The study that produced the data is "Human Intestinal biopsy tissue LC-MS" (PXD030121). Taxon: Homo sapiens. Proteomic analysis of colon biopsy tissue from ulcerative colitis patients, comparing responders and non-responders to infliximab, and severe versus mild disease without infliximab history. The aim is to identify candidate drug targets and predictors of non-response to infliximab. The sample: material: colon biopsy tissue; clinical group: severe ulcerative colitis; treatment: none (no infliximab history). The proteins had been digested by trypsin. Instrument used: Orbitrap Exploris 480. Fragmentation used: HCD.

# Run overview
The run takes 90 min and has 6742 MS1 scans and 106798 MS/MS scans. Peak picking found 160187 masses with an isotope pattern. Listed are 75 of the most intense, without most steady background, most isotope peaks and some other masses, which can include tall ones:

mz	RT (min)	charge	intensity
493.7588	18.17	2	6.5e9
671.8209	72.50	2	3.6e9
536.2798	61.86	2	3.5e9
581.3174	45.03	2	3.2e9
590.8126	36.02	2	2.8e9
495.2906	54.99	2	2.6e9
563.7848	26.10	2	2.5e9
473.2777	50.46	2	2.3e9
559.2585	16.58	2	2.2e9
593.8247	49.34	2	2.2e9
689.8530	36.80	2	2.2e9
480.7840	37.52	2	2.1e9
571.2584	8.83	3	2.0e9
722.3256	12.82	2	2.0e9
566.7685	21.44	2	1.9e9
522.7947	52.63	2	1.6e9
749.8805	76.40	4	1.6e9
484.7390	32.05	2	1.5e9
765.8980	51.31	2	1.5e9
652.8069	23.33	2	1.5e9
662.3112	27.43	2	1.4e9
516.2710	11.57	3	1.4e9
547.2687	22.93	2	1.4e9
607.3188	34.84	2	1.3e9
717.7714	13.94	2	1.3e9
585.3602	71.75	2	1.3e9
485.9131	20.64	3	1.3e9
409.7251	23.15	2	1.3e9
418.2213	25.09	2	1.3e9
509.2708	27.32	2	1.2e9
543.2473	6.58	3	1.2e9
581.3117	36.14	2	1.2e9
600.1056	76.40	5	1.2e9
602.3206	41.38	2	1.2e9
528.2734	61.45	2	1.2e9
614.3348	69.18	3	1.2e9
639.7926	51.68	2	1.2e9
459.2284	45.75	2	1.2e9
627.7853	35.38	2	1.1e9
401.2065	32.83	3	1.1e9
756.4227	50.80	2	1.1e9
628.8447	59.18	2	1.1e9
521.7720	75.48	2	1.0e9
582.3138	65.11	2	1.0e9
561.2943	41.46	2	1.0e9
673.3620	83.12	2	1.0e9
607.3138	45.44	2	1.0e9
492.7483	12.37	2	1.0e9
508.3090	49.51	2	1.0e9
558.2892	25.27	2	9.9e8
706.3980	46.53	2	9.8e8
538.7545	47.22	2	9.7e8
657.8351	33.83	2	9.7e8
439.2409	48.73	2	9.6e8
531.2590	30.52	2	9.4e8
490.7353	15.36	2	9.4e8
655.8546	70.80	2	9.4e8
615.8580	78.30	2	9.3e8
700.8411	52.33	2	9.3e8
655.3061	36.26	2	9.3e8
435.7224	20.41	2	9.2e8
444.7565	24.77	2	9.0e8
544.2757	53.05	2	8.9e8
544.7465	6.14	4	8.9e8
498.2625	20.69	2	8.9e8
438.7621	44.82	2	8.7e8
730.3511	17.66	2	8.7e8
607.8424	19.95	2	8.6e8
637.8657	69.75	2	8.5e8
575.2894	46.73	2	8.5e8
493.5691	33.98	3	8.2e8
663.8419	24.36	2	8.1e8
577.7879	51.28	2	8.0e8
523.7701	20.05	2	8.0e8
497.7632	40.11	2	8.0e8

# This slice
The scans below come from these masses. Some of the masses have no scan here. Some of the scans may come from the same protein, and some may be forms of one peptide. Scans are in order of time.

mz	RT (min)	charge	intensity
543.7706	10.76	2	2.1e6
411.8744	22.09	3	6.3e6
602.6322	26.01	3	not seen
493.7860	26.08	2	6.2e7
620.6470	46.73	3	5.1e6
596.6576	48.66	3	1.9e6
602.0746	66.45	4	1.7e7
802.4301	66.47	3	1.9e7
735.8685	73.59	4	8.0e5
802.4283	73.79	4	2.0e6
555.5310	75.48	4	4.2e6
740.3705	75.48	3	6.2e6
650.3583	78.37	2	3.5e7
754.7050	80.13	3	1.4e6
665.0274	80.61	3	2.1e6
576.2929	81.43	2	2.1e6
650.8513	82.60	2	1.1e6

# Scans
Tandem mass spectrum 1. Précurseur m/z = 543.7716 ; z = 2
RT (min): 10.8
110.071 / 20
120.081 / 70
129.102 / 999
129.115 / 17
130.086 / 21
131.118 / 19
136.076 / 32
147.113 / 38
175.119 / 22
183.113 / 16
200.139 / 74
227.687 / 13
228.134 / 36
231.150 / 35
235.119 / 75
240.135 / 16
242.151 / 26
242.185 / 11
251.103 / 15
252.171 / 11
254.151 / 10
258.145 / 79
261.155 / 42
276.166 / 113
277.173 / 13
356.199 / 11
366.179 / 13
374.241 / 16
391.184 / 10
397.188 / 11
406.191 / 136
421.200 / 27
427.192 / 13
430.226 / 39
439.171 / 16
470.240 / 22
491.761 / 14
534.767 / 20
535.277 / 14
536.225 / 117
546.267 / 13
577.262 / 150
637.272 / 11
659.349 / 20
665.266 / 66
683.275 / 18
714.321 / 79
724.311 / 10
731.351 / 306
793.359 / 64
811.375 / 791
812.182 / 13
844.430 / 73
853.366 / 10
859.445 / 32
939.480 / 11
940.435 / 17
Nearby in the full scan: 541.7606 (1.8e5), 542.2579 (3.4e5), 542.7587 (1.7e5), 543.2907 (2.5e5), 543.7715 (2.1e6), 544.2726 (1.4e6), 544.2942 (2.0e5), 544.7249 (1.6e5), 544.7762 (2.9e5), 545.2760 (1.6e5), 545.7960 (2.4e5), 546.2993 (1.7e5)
Best candidate: FKPHWDEK
Conf.: firm, 99%
Other possibilities: none found
Source protein: Serpin H1 (SERPINH1, P50454)
Peaks accounted for: 129.102 is y1-H2O | 811.375 is b6 | 577.262 is y4 | 406.191 is b6^2+ | 536.225 is internal-PHWD | 276.166 is b2 | 714.321 is y5 | 258.145 is y2-H2O | 235.119 is internal-PH | 120.081 is immonium F | 665.266 is internal-PHWDE | 793.359 is y6-H2O | 147.113 is y1 | 421.200 is internal-PHW | 470.240 is y7^2+ | 130.086 is y1-NH3 | 534.767 is precursor-H2O^2+ | 110.071 is immonium H | 940.435 is b7 | 439.171 is internal-HWD | 939.480 is y7 | 397.188 is b6-H2O^2+ | 356.199 is b3-NH3 | 391.184 is y3

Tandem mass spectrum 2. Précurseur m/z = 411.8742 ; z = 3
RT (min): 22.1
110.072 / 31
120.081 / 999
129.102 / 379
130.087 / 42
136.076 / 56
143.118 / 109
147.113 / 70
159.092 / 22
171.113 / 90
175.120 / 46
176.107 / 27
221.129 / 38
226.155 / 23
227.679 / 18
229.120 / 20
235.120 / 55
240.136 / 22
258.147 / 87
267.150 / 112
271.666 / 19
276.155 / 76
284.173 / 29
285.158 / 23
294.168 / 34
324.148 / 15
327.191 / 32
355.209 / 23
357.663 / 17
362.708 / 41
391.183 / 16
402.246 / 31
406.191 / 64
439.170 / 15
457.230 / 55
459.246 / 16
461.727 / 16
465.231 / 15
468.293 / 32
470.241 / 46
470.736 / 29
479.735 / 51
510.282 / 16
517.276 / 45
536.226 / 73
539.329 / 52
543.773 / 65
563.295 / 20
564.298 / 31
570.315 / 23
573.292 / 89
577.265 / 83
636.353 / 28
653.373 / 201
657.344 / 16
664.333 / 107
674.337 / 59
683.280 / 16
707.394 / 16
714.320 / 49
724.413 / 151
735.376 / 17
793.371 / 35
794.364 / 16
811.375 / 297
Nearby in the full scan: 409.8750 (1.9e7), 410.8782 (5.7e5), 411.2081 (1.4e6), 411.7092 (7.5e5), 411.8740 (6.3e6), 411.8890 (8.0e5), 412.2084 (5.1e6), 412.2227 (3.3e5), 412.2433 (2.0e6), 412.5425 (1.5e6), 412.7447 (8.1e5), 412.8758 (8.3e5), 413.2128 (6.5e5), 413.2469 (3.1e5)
Against scan 1, the neutral mass is about 147.07 Da heavier. The peaks in common include scan 1's y1, y3, y4, y5 and y7^2+. Shifted by that mass, divided by the ion's charge: scan 1's b6^2+ to 479.735 (b7^2+ here).
Best candidate: FFKPHWDEK
Conf.: firm, 99%
Other possibilities: none found
Source protein: Serpin H1 (SERPINH1, P50454)
Peaks accounted for: 120.081 is immonium F | 129.102 is y1-H2O | 811.375 is y6 | 267.150 is a2 | 258.147 is y2-H2O | 577.265 is y4 | 276.155 is y2 | 536.226 is internal-PHWD | 147.113 is y1 | 543.773 is y8^2+ | 406.191 is y6^2+ | 235.120 is internal-PH | 479.735 is b7^2+ | 714.320 is y5 | 470.241 is y7^2+ | 130.087 is y1-NH3 | 793.371 is y6-H2O | 110.072 is immonium H | 470.736 is b7-H2O^2+ | 226.155 is internal-KP | 159.092 is immonium W | 357.663 is y5^2+ | 461.727 is y7-NH3^2+ | 391.183 is y3 | 657.344 is b5 | 510.282 is internal-FKPH | 439.170 is internal-HWD | 324.148 is internal-HW

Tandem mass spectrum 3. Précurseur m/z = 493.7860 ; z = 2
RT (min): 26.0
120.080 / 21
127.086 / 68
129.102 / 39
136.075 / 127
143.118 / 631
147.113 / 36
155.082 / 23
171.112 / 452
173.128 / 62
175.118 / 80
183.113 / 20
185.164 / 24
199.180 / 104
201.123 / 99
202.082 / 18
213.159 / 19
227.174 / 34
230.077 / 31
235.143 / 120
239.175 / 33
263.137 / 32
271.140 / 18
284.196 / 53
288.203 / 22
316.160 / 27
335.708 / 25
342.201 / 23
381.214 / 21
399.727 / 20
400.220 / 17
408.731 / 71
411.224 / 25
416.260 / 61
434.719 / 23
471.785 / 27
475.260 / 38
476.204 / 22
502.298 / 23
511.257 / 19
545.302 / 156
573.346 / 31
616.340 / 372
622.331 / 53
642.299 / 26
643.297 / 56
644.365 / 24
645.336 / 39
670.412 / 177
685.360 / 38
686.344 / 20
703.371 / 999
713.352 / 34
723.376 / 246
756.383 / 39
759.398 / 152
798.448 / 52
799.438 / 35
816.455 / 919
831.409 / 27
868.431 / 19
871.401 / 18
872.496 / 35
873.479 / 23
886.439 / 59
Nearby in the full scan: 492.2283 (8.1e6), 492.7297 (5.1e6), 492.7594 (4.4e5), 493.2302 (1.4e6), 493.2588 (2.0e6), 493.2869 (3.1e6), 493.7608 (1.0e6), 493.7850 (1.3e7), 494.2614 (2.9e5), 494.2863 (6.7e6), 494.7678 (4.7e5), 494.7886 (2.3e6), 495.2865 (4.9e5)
Best candidate: AVLSAEQLR
Conf.: firm, 99%
Other possibilities: none found
Source protein: Serpin H1 (SERPINH1, P50454)
Peaks accounted for: 703.371 is y6 | 816.455 is y7 | 143.118 is a2 | 171.112 is b2 | 616.340 is y5 | 545.302 is y4 | 201.123 is internal-LS | 175.118 is y1 | 408.731 is y7^2+ | 173.128 is internal-LS-CO | 416.260 is y3 | 284.196 is b3 | 798.448 is y7-H2O | 685.360 is y6-H2O | 185.164 is internal-VL-CO | 288.203 is y2 | 686.344 is y6-NH3 | 399.727 is y7-H2O^2+ | 183.113 is internal-LS-H2O | 213.159 is internal-VL | 400.220 is y7-NH3^2+
Further peaks fit a co-eluting peptide: VYTFNSVR [z=2] - 263.137 is b2 | 475.260 is y4 | 511.257 is b4 | 622.331 is y5 | 723.376 is y6 | 886.439 is y7

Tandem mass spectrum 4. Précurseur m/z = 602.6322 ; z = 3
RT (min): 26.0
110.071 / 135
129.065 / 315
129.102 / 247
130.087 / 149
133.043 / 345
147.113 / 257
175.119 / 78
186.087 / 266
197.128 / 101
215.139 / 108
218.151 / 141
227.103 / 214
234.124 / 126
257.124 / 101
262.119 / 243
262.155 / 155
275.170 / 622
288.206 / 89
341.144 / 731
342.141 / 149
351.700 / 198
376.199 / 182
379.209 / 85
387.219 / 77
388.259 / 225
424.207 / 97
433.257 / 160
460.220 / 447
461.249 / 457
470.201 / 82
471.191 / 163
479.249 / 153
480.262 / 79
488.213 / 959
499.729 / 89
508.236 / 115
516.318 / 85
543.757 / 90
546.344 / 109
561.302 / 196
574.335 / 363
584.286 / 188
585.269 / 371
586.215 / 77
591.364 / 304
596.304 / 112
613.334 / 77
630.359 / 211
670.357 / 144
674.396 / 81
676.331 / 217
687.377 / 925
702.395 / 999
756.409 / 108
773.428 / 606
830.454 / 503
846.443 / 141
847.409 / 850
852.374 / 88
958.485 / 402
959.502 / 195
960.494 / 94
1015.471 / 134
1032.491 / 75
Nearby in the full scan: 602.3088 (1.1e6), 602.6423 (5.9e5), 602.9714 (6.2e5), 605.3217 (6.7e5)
Best candidate: EIVHIQAGQ(-17.03)C(+57.02)GNQIGAK
Conf.: speculative, 35%
Other possibilities: EIVHLQAGQ(-17.03)C(+57.02)GNQIGAK, speculative, 35%
The I/L forms fit the peaks equally well.
Source protein: Tubulin beta chain (TUBB, P07437) (or a close relative), if the peptide is right
Fragments explained for the leading candidate: 702.395 is b6-H2O | 687.377 is y7 | 847.409 is y8 | 275.170 is y3 | 773.428 is b7-H2O | 830.454 is b8-H2O | 461.249 is b4-H2O | 574.335 is b5-H2O | 133.043 is immonium C(cam) | 129.065 is internal-AG | 147.113 is y1 | 129.102 is y1-H2O | 388.259 is y4 | 630.359 is y6 | 351.700 is b6-H2O^2+ | 959.502 is b9 | 130.087 is y1-NH3 | 670.357 is y7-NH3 | 218.151 is y2 | 110.071 is immonium H | 1015.471 is y10 | 508.236 is y10^2+ | 215.139 is a2 | 257.124 is internal-QAG | 424.207 is y8^2+ | 543.757 is y11^2+ | 499.729 is y10-NH3^2+ | 516.318 is y5 | 379.209 is internal-HIQ | 387.219 is b7-H2O^2+ | 613.334 is y6-NH3

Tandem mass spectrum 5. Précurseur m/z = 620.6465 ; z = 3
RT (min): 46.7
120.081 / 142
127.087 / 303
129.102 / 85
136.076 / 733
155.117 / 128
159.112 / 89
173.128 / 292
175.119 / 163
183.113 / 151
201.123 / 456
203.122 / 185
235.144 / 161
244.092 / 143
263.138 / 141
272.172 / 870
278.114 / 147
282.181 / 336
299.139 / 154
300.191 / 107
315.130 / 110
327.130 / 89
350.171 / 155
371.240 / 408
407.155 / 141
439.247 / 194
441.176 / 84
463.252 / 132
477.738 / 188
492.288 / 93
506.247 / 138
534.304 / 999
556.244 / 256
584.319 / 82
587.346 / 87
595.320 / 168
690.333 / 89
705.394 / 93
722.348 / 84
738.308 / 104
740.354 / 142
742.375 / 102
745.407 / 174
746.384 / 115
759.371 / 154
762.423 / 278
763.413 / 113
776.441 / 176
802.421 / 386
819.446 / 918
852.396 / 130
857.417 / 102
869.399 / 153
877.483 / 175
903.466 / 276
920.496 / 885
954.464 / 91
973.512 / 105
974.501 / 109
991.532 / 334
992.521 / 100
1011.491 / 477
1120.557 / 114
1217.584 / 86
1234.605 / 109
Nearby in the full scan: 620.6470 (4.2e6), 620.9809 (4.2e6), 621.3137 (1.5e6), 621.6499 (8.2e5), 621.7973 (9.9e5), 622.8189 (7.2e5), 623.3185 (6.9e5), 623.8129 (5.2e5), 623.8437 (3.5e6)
Best candidate: ISVYYNEATGGK(+43.01)YVPR
Conf.: good, 90%
Other possibilities: none found
Source protein: Tubulin beta chain (TUBB, P07437)
Peaks accounted for: 534.304 is y4 | 819.446 is y7 | 920.496 is y8 | 272.172 is y2 | 136.076 is immonium Y | 201.123 is b2 | 371.240 is y3 | 802.421 is y7-NH3 | 282.181 is b3-H2O | 991.532 is y9 | 173.128 is a2 | 762.423 is y6 | 903.466 is y8-NH3 | 745.407 is y6-NH3 | 175.119 is y1 | 235.144 is internal-VY-CO | 350.171 is internal-SVY | 869.399 is b7 | 183.113 is b2-H2O | 278.114 is internal-YN | 244.092 is internal-NE | 740.354 is b6 | 263.138 is internal-VY | 407.155 is internal-YNE | 463.252 is b4 | 1120.557 is y10 | 315.130 is internal-NEA | 1234.605 is y11 | 974.501 is y9-NH3 | 300.191 is b3 | 973.512 is y9-H2O | 705.394 is y5 | 690.333 is y12-H2O^2+ | 1217.584 is y11-NH3 | 441.176 is internal-YYN | 722.348 is b6-H2O

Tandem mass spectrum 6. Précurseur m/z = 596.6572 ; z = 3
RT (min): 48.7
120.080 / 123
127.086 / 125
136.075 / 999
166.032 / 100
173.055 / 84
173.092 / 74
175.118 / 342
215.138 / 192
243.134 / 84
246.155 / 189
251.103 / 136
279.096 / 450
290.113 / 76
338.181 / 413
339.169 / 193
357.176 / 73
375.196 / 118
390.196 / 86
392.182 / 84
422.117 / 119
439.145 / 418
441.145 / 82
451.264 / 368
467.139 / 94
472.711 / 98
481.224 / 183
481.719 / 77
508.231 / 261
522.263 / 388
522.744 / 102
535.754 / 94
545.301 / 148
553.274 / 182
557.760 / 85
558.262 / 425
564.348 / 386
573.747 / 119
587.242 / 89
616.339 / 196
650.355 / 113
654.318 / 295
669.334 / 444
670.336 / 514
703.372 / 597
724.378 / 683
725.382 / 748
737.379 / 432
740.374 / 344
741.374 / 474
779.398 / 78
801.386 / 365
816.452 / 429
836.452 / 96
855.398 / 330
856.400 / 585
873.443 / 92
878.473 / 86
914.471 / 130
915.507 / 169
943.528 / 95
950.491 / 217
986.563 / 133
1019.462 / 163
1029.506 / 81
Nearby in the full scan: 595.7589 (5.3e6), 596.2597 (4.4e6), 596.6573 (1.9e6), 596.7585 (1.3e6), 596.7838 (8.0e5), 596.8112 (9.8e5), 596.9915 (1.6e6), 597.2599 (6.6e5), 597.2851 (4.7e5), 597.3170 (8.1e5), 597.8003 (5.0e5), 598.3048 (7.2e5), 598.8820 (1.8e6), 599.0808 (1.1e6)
Relative to scan 3, the neutral mass is about 801.39 Da heavier. The peaks in common include that scan's y1, y4, y5, y6 and y7.
Best candidate: ATTASQAK(+43.01)AVLSAEQLR
Conf.: good, 85%
Other possibilities: none found
Source protein: Serpin H1 (SERPINH1, P50454)
Peaks accounted for: 703.372 is y6 | 816.452 is y7 | 175.118 is y1 | 616.339 is y5 | 545.301 is y4 | 986.563 is y9 | 873.443 is b9 | 173.092 is b2

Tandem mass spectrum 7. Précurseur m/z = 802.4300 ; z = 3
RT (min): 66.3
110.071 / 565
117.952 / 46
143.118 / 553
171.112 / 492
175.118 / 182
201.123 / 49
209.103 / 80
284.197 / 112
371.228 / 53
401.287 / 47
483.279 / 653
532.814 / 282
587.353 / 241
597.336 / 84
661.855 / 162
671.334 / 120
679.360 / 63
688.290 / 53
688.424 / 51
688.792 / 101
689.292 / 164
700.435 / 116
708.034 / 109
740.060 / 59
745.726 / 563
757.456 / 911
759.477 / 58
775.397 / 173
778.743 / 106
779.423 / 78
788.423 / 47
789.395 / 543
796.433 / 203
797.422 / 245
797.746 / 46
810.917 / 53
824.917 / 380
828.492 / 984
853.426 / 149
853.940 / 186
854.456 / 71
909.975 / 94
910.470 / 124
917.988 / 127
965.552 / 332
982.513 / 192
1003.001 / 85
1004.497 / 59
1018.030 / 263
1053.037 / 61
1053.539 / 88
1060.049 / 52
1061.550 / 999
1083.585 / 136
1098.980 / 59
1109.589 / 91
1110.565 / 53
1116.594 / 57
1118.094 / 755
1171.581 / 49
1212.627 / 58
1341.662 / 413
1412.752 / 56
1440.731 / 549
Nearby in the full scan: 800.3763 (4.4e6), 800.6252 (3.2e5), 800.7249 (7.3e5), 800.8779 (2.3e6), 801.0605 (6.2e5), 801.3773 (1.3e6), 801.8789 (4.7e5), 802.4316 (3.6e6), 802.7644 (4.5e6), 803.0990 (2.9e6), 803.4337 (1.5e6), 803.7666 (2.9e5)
Relative to scan 3, this peptide measures about 1418.71 Da heavier. Shared peaks include scan 3's b2, b3 and y1. Moved by the same mass, divided by the ion's charge: that scan's y7^2+ to 1118.094 (y20^2+ here).
Best candidate: AVLSAEQLRDEEVHAGLGELLR
Conf.: firm, 99%
Other possibilities: none found
Source protein: Serpin H1 (SERPINH1, P50454)
Peaks accounted for: 1061.550 is y19^2+ | 828.492 is y8 | 757.456 is y7 | 1118.094 is y20^2+ | 483.279 is y9^2+ | 110.071 is immonium H | 745.726 is y20^3+ | 143.118 is a2 | 1440.731 is b13 | 789.395 is b14^2+ | 171.112 is b2 | 1341.662 is b12 | 824.917 is b15^2+ | 965.552 is y9 | 532.814 is y10^2+ | 1018.030 is y18^2+ | 797.422 is y14^2+ | 587.353 is y5 | 796.433 is precursor-H2O^3+ | 982.513 is y17^2+ | 175.118 is y1 | 661.855 is y12^2+ | 853.426 is b16^2+ | 1083.585 is b10 | 917.988 is y16^2+ | 910.470 is b17^2+ M+1 | 671.334 is b12^2+ | 700.435 is y6 | 284.197 is b3 | 708.034 is y19^3+ | 909.975 is b17^2+ | 1053.539 is y19-NH3^2+ M+1 | 1003.001 is b19^2+ | 597.336 is y11^2+ | 209.103 is internal-HA | 1053.037 is y19-NH3^2+ | 1212.627 is b11 | 371.228 is b4 | 201.123 is internal-LS | 401.287 is y3 | 788.423 is y14-H2O^2+

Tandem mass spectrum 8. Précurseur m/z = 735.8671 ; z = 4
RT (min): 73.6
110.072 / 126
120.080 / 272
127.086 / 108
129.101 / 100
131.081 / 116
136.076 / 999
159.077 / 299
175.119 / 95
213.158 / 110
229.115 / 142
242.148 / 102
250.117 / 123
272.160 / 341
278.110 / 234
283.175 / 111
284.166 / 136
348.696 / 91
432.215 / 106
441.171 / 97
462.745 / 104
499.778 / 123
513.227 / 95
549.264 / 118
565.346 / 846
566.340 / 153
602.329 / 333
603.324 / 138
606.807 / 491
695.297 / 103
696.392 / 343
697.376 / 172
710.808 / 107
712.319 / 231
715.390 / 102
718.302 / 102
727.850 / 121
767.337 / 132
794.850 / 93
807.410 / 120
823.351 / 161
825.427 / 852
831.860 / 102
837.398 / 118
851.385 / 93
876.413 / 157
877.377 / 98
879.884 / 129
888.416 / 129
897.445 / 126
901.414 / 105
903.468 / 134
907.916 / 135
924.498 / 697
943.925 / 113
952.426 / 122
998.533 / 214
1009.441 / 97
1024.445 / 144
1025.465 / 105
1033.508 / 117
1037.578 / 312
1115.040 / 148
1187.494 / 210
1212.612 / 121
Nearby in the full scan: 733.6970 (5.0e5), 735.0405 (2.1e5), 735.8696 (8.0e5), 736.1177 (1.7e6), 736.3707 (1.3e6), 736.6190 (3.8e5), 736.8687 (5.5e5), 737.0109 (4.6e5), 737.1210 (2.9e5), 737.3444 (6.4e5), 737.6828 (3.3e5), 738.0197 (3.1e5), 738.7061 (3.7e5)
Best candidate: TGLYNYYDDEKEK(+43.01)LQIVEMPLAHK
Conf.: speculative, 25%
Other possibilities: TGLYNYYDDEK(+43.01)EKLQIVEMPLAHK, speculative, 10%
Positional isomers that this scan does not fully resolve.
Source protein: Serpin H1 (SERPINH1, P50454), if the peptide is right
Fragments explained for the leading candidate: 136.076 is immonium Y | 825.427 is y7 | 565.346 is y5 | 924.498 is y8 | 696.392 is y6 | 272.160 is b3 | 1037.578 is y9 | 159.077 is b2 | 278.110 is internal-YN | 712.319 is b6 | 823.351 is b13-NH3^2+ | 229.115 is internal-VE | 879.884 is b14-NH3^2+ | 888.416 is b14^2+ | 110.072 is immonium H | 250.117 is internal-YN-CO | 952.426 is b15^2+ | 807.410 is y7-H2O | 549.264 is b5 | 131.081 is a2 | 943.925 is b15-NH3^2+ | 283.175 is y5^2+ | 213.158 is internal-IV | 462.745 is y8^2+ | 695.297 is b6-NH3 | 831.860 is b13^2+ | 242.148 is internal-LQ | 129.101 is y1-H2O | 348.696 is y6^2+

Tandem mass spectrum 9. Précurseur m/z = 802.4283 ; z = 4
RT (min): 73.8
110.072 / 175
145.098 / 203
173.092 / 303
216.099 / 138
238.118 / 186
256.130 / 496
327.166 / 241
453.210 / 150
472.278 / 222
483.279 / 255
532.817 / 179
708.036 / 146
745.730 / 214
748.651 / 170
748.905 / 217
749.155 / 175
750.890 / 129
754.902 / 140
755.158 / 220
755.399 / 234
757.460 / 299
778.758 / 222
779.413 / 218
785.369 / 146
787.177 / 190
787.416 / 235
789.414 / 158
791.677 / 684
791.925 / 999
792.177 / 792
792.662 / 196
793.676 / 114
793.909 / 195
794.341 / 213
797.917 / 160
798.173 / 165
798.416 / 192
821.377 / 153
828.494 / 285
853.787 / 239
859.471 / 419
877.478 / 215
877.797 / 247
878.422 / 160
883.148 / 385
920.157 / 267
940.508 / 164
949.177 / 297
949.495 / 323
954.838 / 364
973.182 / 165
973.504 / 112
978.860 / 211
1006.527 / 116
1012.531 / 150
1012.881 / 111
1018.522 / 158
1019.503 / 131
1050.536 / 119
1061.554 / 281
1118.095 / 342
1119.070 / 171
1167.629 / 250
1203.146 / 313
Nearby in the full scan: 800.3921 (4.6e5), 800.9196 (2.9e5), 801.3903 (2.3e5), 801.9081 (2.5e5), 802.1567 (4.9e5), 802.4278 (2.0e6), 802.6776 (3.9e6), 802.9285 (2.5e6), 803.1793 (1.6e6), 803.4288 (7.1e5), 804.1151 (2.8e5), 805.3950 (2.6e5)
Best candidate: ATTASQAK(+43.01)AVLSAEQLRDEEVHAGLGELLR
Conf.: speculative, 35%
Other possibilities: none found
Source protein: Serpin H1 (SERPINH1, P50454), if the peptide is right
Peaks accounted for: 256.130 is b3-H2O | 859.471 is y23^3+ | 883.148 is y24^3+ | 954.838 is y26^3+ | 1118.095 is y20^2+ | 1203.146 is y22^2+ | 173.092 is b2 | 757.460 is y7 | 828.494 is y8 | 1061.554 is y19^2+ | 483.279 is y9^2+ | 1167.629 is y21^2+ | 327.166 is b4-H2O | 778.758 is y21^3+ | 745.730 is y20^3+ | 145.098 is a2 | 798.416 is b16-H2O^2+ | 532.817 is y10^2+ | 110.072 is immonium H | 798.173 is precursor-NH3^4+ | 797.917 is precursor-H2O^4+ | 708.036 is y19^3+ | 216.099 is internal-SQ | 750.890 is b15^2+ | 973.504 is y17-H2O^2+

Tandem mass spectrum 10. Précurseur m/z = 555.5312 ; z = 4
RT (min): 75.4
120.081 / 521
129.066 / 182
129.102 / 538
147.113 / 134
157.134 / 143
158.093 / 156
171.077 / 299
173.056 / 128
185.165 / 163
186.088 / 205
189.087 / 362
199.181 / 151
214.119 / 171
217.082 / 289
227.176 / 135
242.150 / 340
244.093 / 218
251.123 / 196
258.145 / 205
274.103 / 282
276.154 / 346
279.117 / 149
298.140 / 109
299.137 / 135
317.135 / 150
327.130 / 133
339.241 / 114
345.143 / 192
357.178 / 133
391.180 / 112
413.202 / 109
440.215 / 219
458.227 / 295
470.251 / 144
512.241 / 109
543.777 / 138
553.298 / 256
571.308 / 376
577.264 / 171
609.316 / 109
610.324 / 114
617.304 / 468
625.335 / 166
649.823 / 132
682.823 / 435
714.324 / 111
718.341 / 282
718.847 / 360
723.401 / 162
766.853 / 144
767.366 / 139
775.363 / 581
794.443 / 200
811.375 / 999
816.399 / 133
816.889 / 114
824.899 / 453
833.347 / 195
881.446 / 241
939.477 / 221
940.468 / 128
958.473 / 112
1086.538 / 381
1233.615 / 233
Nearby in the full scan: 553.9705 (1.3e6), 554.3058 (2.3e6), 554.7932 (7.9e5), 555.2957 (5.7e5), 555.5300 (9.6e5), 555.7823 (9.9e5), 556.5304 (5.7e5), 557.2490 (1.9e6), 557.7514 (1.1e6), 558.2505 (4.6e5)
Relative to scan 2, this peptide measures about 985.49 Da heavier. Shared peaks include that scan's y1, y2, y3, y4, y5, y6 and y8^2+.
Best candidate: TDGALLVNAMFFKPHWDEK
Conf.: firm, 99%
Other possibilities: none found
Source protein: Serpin H1 (SERPINH1, P50454)
Peaks accounted for: 811.375 is y6 | 775.363 is y12^2+ | 129.102 is y1-H2O | 120.081 is immonium F | 617.304 is y9^2+ | 824.899 is y13^2+ | 682.823 is y10^2+ | 1086.538 is y8 | 571.308 is b6 | 189.087 is a2 | 718.847 is y11^2+ M+1 | 276.154 is y2 | 242.150 is internal-GAL | 458.227 is b5 | 217.082 is b2 | 274.103 is b3 | 718.341 is y11^2+ | 553.298 is b6-H2O | 881.446 is y14^2+ | 1233.615 is y9 | 939.477 is y7 | 440.215 is b5-H2O | 244.093 is internal-DGA | 258.145 is y2-H2O | 186.088 is internal-NA | 251.123 is internal-MF-CO | 345.143 is b4 | 129.066 is internal-GA | 577.264 is y4 | 214.119 is internal-VN | 158.093 is internal-NA-CO | 199.181 is internal-LL-CO | 279.117 is internal-MF | 766.853 is y12-NH3^2+ | 543.777 is y8^2+ | 227.176 is internal-LL | 147.113 is y1 | 357.178 is internal-DGAL | 327.130 is b4-H2O | 816.399 is y13-NH3^2+ | 173.056 is internal-DG | 610.324 is b16^3+ | 391.180 is y3 | 714.324 is y5

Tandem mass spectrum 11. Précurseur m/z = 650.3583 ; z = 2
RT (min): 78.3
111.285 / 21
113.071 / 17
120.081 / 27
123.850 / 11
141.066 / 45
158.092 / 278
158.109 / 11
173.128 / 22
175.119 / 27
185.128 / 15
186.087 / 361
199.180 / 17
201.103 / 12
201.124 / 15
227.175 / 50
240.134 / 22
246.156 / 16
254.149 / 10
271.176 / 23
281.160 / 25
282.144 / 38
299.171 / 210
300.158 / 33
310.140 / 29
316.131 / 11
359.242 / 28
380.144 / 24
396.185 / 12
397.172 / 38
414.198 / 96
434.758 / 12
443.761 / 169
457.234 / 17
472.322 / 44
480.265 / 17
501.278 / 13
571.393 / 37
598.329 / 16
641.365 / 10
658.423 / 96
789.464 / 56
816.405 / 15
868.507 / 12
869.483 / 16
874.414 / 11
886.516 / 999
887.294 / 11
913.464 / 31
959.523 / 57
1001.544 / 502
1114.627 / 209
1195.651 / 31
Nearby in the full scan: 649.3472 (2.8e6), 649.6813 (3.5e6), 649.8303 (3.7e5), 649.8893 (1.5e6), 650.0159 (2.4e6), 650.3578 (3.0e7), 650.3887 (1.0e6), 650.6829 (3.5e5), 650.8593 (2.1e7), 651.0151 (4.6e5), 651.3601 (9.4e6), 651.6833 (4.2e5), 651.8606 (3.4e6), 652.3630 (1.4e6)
Best candidate: NALDPMSVLLAR
Conf.: firm, 99%
Other possibilities: none found
Source protein: Lysosomal Pro-X carboxypeptidase (PRCP, P42785)
Peaks accounted for: 886.516 is y8 | 1001.544 is y9 | 186.087 is b2 | 158.092 is a2 | 299.171 is b3 | 1114.627 is y10 | 443.761 is y8^2+ | 414.198 is b4 | 658.423 is y6 | 789.464 is y7 | 227.175 is internal-LL | 472.322 is y4 | 282.144 is b3-NH3 | 397.172 is b4-NH3 | 571.393 is y5 | 359.242 is y3 | 175.119 is y1 | 281.160 is b3-H2O | 271.176 is a3 | 199.180 is internal-LL-CO | 246.156 is y2 | 869.483 is y8-NH3 | 185.128 is internal-AL | 501.278 is y9^2+ | 434.758 is y8-H2O^2+ | 396.185 is b4-H2O | 868.507 is y8-H2O | 316.131 is internal-PMS | 641.365 is internal-PMSVLL

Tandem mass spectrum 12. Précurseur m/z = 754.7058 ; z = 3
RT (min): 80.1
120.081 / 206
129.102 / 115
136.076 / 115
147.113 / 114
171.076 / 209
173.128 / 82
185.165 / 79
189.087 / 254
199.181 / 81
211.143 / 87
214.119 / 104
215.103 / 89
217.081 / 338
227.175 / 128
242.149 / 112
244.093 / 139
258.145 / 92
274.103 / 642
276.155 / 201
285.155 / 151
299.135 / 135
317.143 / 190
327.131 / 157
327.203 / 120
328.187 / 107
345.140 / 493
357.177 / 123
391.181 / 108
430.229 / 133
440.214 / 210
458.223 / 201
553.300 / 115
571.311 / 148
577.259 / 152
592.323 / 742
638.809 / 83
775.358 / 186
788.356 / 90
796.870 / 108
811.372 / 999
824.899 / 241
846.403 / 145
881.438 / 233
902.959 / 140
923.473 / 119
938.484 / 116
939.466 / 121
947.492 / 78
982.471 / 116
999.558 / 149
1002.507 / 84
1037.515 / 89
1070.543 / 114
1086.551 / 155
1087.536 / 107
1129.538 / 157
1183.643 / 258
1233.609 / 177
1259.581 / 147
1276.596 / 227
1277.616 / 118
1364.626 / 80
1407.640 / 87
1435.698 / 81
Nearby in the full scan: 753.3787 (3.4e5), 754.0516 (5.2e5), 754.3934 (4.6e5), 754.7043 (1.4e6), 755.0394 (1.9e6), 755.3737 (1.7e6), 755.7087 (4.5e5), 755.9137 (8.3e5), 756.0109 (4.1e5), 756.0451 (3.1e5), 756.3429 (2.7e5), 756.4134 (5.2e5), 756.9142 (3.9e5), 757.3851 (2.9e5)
Relative to scan 10, the neutral mass is about 43.00 Da heavier. Shared peaks include that scan's b4, b5, b6, y1, y2, y3, y4 and y6. Moved by the same mass, divided by the ion's charge: scan 10's y7 to 982.471, y8 to 1129.538, y9 to 1276.596, y9^2+ to 638.809, y12^2+ to 796.870.
Best candidate: TDGALLVNAMFFK(+43.01)PHWDEK
Conf.: good, 85%
Other possibilities: none found
Source protein: Serpin H1 (SERPINH1, P50454)
Peaks accounted for: 811.372 is y6 | 274.103 is b3 | 345.140 is b4 | 217.081 is b2 | 189.087 is a2 | 1276.596 is y9 | 440.214 is b5-H2O | 120.081 is immonium F | 458.223 is b5 | 276.155 is y2 | 317.143 is a4 | 327.131 is b4-H2O | 1129.538 is y8 | 577.259 is y4 | 285.155 is internal-VNA | 571.311 is b6 | 1259.581 is y9-NH3 | 846.403 is y13^2+ | 244.093 is internal-DGA | 430.229 is a5 | 227.175 is internal-LL | 357.177 is internal-DGAL | 327.203 is internal-LVN | 982.471 is y7 | 129.102 is y1-H2O | 553.300 is b6-H2O | 147.113 is y1 | 242.149 is internal-GAL | 391.181 is y3 | 796.870 is y12^2+ | 214.119 is internal-VN | 258.145 is y2-H2O | 788.356 is y12-NH3^2+ | 1407.640 is y10 | 638.809 is y9^2+ | 199.181 is internal-LL-CO

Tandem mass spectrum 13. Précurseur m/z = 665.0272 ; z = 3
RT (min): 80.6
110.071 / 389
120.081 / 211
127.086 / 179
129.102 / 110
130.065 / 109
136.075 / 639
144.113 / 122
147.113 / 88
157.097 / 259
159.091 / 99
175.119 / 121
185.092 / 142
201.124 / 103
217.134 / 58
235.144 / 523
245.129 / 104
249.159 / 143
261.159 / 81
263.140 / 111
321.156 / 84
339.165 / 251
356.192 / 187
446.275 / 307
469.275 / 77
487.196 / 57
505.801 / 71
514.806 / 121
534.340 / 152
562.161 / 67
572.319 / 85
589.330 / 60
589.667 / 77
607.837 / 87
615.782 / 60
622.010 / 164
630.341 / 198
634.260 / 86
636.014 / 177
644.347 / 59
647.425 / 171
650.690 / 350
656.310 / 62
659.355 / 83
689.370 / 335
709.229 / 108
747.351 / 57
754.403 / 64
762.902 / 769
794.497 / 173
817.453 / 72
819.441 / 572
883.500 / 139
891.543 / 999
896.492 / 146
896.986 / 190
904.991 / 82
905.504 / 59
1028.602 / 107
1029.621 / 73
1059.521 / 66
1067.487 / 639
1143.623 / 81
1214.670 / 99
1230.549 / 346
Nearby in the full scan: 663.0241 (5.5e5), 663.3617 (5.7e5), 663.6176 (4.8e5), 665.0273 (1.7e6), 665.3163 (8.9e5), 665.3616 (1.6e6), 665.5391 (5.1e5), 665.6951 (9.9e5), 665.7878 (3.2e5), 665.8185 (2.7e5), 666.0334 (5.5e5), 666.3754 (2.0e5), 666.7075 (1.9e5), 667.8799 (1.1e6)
Best candidate: SPK(+43.01)LFYADHPFIFLVR
Conf.: good, 90%
Other possibilities: none found
Source protein: Serpin H1 (SERPINH1, P50454)
Peaks accounted for: 891.543 is y7 | 762.902 is y12^2+ | 136.075 is immonium Y | 819.441 is y13^2+ | 235.144 is b4^2+ | 110.071 is immonium H | 689.370 is y11^2+ | 446.275 is y7^2+ | 157.097 is a2 | 339.165 is b3-NH3 | 120.081 is immonium F | 896.986 is y14-NH3^2+ M+1 | 356.192 is b3 | 636.014 is y15^3+ | 794.497 is y6 | 647.425 is y5 | 534.340 is y4 | 896.492 is y14-NH3^2+ | 185.092 is b2 | 514.806 is y8^2+ | 175.119 is y1 | 1028.602 is y8 | 245.129 is internal-PF | 1214.670 is y10 | 607.837 is y10^2+ | 572.319 is y9^2+ | 659.355 is precursor-NH3^3+ | 904.991 is y14^2+ | 1143.623 is y9 | 261.159 is internal-LF | 469.275 is b4 | 217.134 is internal-PF-CO | 487.196 is internal-YADH

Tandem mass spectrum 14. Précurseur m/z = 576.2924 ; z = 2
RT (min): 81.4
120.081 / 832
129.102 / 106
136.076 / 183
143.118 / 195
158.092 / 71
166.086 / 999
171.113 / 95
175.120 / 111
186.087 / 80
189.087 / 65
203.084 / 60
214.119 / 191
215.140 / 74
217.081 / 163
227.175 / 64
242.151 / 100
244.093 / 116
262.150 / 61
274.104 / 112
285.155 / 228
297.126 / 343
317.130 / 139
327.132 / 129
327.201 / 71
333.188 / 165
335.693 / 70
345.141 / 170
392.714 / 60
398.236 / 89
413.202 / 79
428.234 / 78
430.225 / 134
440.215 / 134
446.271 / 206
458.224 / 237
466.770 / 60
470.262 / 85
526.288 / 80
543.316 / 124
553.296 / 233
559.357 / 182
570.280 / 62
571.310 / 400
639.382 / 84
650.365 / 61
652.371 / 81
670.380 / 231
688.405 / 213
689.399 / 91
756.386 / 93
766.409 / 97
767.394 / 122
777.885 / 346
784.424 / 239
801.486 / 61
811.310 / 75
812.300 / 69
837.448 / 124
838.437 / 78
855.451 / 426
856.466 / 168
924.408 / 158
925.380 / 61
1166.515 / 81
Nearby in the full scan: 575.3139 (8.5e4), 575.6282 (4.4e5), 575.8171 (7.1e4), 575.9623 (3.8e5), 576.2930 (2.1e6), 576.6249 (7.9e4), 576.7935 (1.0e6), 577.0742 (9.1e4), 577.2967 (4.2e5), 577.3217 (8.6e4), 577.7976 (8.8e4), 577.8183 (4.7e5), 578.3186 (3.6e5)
Compared with scan 10, this peptide measures about 1067.53 Da lighter. Shared peaks include scan 10's b2, b3, b4, b5 and b6. Shifted by that mass: scan 10's y9 to 166.086 (y1 here).
Best candidate: TDGALLVNAMF
Conf.: firm, 99%
Other possibilities: none found
Source protein: Serpin H1 (SERPINH1, P50454)
Peaks accounted for: 166.086 is y1 | 120.081 is immonium F | 855.451 is b9 | 571.310 is b6 | 297.126 is y2 | 784.424 is b8 | 458.224 is b5 | 553.296 is b6-H2O | 670.380 is b7 | 285.155 is internal-VNA | 214.119 is internal-VN | 345.141 is b4 | 217.081 is b2 | 317.130 is internal-NAM | 440.215 is b5-H2O | 327.132 is b4-H2O | 837.448 is b9-H2O | 543.316 is a6 | 767.394 is b8-NH3 | 244.093 is internal-DGA | 274.104 is b3 | 242.151 is internal-GAL | 766.409 is b8-H2O | 398.236 is internal-LVNA | 652.371 is b7-H2O | 186.087 is internal-NA | 838.437 is b9-NH3 | 327.201 is internal-LVN | 158.092 is internal-NA-CO | 189.087 is a2 | 227.175 is internal-LL | 203.084 is internal-AM

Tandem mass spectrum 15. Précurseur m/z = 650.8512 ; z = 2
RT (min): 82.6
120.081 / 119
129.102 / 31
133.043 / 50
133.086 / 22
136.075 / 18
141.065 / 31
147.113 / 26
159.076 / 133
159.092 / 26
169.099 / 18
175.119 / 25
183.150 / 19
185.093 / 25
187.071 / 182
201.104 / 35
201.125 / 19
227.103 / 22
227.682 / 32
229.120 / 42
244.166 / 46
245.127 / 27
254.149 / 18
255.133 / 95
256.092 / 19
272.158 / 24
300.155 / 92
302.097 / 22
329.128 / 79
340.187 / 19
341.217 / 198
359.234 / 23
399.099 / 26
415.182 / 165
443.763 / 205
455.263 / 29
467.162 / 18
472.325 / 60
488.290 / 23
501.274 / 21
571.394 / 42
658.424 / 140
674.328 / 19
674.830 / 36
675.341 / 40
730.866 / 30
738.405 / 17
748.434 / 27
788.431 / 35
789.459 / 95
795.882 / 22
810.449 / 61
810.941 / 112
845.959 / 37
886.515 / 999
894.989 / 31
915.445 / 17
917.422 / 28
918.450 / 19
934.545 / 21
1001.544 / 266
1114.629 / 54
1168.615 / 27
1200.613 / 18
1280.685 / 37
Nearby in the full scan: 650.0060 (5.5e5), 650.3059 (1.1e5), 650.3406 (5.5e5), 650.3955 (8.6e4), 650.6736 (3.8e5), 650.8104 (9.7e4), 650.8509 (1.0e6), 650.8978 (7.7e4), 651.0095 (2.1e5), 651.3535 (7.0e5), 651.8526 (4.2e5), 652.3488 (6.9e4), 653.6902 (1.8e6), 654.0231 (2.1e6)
Against scan 11, the neutral mass is about 0.99 Da heavier. The peaks in common include scan 11's y5, y6, y7, y8, y8^2+, y9, y9^2+ and y10. Moved by the same mass: that scan's b2 to 187.071, b3 to 300.155, b4 to 415.182.
Best candidate: N(+0.98)ALDPMSVLLAR
Conf.: firm, 98%
Other possibilities: none found
Source protein: Lysosomal Pro-X carboxypeptidase (PRCP, P42785)
Peaks accounted for: 886.515 is y8 | 1001.544 is y9 | 443.763 is y8^2+ | 187.071 is b2 | 415.182 is b4 | 658.424 is y6 | 159.076 is a2 | 789.459 is y7 | 300.155 is b3 | 472.325 is y4 | 1114.629 is y10 | 571.394 is y5 | 229.120 is internal-LD | 175.119 is y1 | 272.158 is a3 | 501.274 is y9^2+

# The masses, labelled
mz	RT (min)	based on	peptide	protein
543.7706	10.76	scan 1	FKPHWDEK	SERPINH1
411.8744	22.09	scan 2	FFKPHWDEK	SERPINH1
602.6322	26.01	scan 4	EIVHIQAGQ(-17.03)C(+57.02)GNQIGAK (only a guess)	TUBB (or a close relative), if the peptide is right
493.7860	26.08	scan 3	AVLSAEQLR	SERPINH1
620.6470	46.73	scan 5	ISVYYNEATGGK(+43.01)YVPR	TUBB
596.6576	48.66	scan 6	ATTASQAK(+43.01)AVLSAEQLR	SERPINH1
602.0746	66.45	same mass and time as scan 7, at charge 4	AVLSAEQLRDEEVHAGLGELLR	SERPINH1
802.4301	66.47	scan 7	AVLSAEQLRDEEVHAGLGELLR	SERPINH1
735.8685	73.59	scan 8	TGLYNYYDDEKEK(+43.01)LQIVEMPLAHK (only a guess)	SERPINH1, if the peptide is right
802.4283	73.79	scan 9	ATTASQAK(+43.01)AVLSAEQLRDEEVHAGLGELLR (only a guess)	SERPINH1, if the peptide is right
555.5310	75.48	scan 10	TDGALLVNAMFFKPHWDEK	SERPINH1
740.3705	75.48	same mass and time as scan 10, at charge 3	TDGALLVNAMFFKPHWDEK	SERPINH1
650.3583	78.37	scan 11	NALDPMSVLLAR	PRCP
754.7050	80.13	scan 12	TDGALLVNAMFFK(+43.01)PHWDEK	SERPINH1
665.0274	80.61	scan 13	SPK(+43.01)LFYADHPFIFLVR	SERPINH1
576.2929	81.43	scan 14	TDGALLVNAMF	SERPINH1
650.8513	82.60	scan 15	N(+0.98)ALDPMSVLLAR	PRCP

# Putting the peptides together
- Scans 1, 2, 3, 6, 7, 10, 12, 13 and 14: 8 peptides of Serpin H1 (SERPINH1, P50454). These scans cover residues 87-116, 195-213 and 378-393 of its 418 residues. Scans 8 and 9 may belong here too.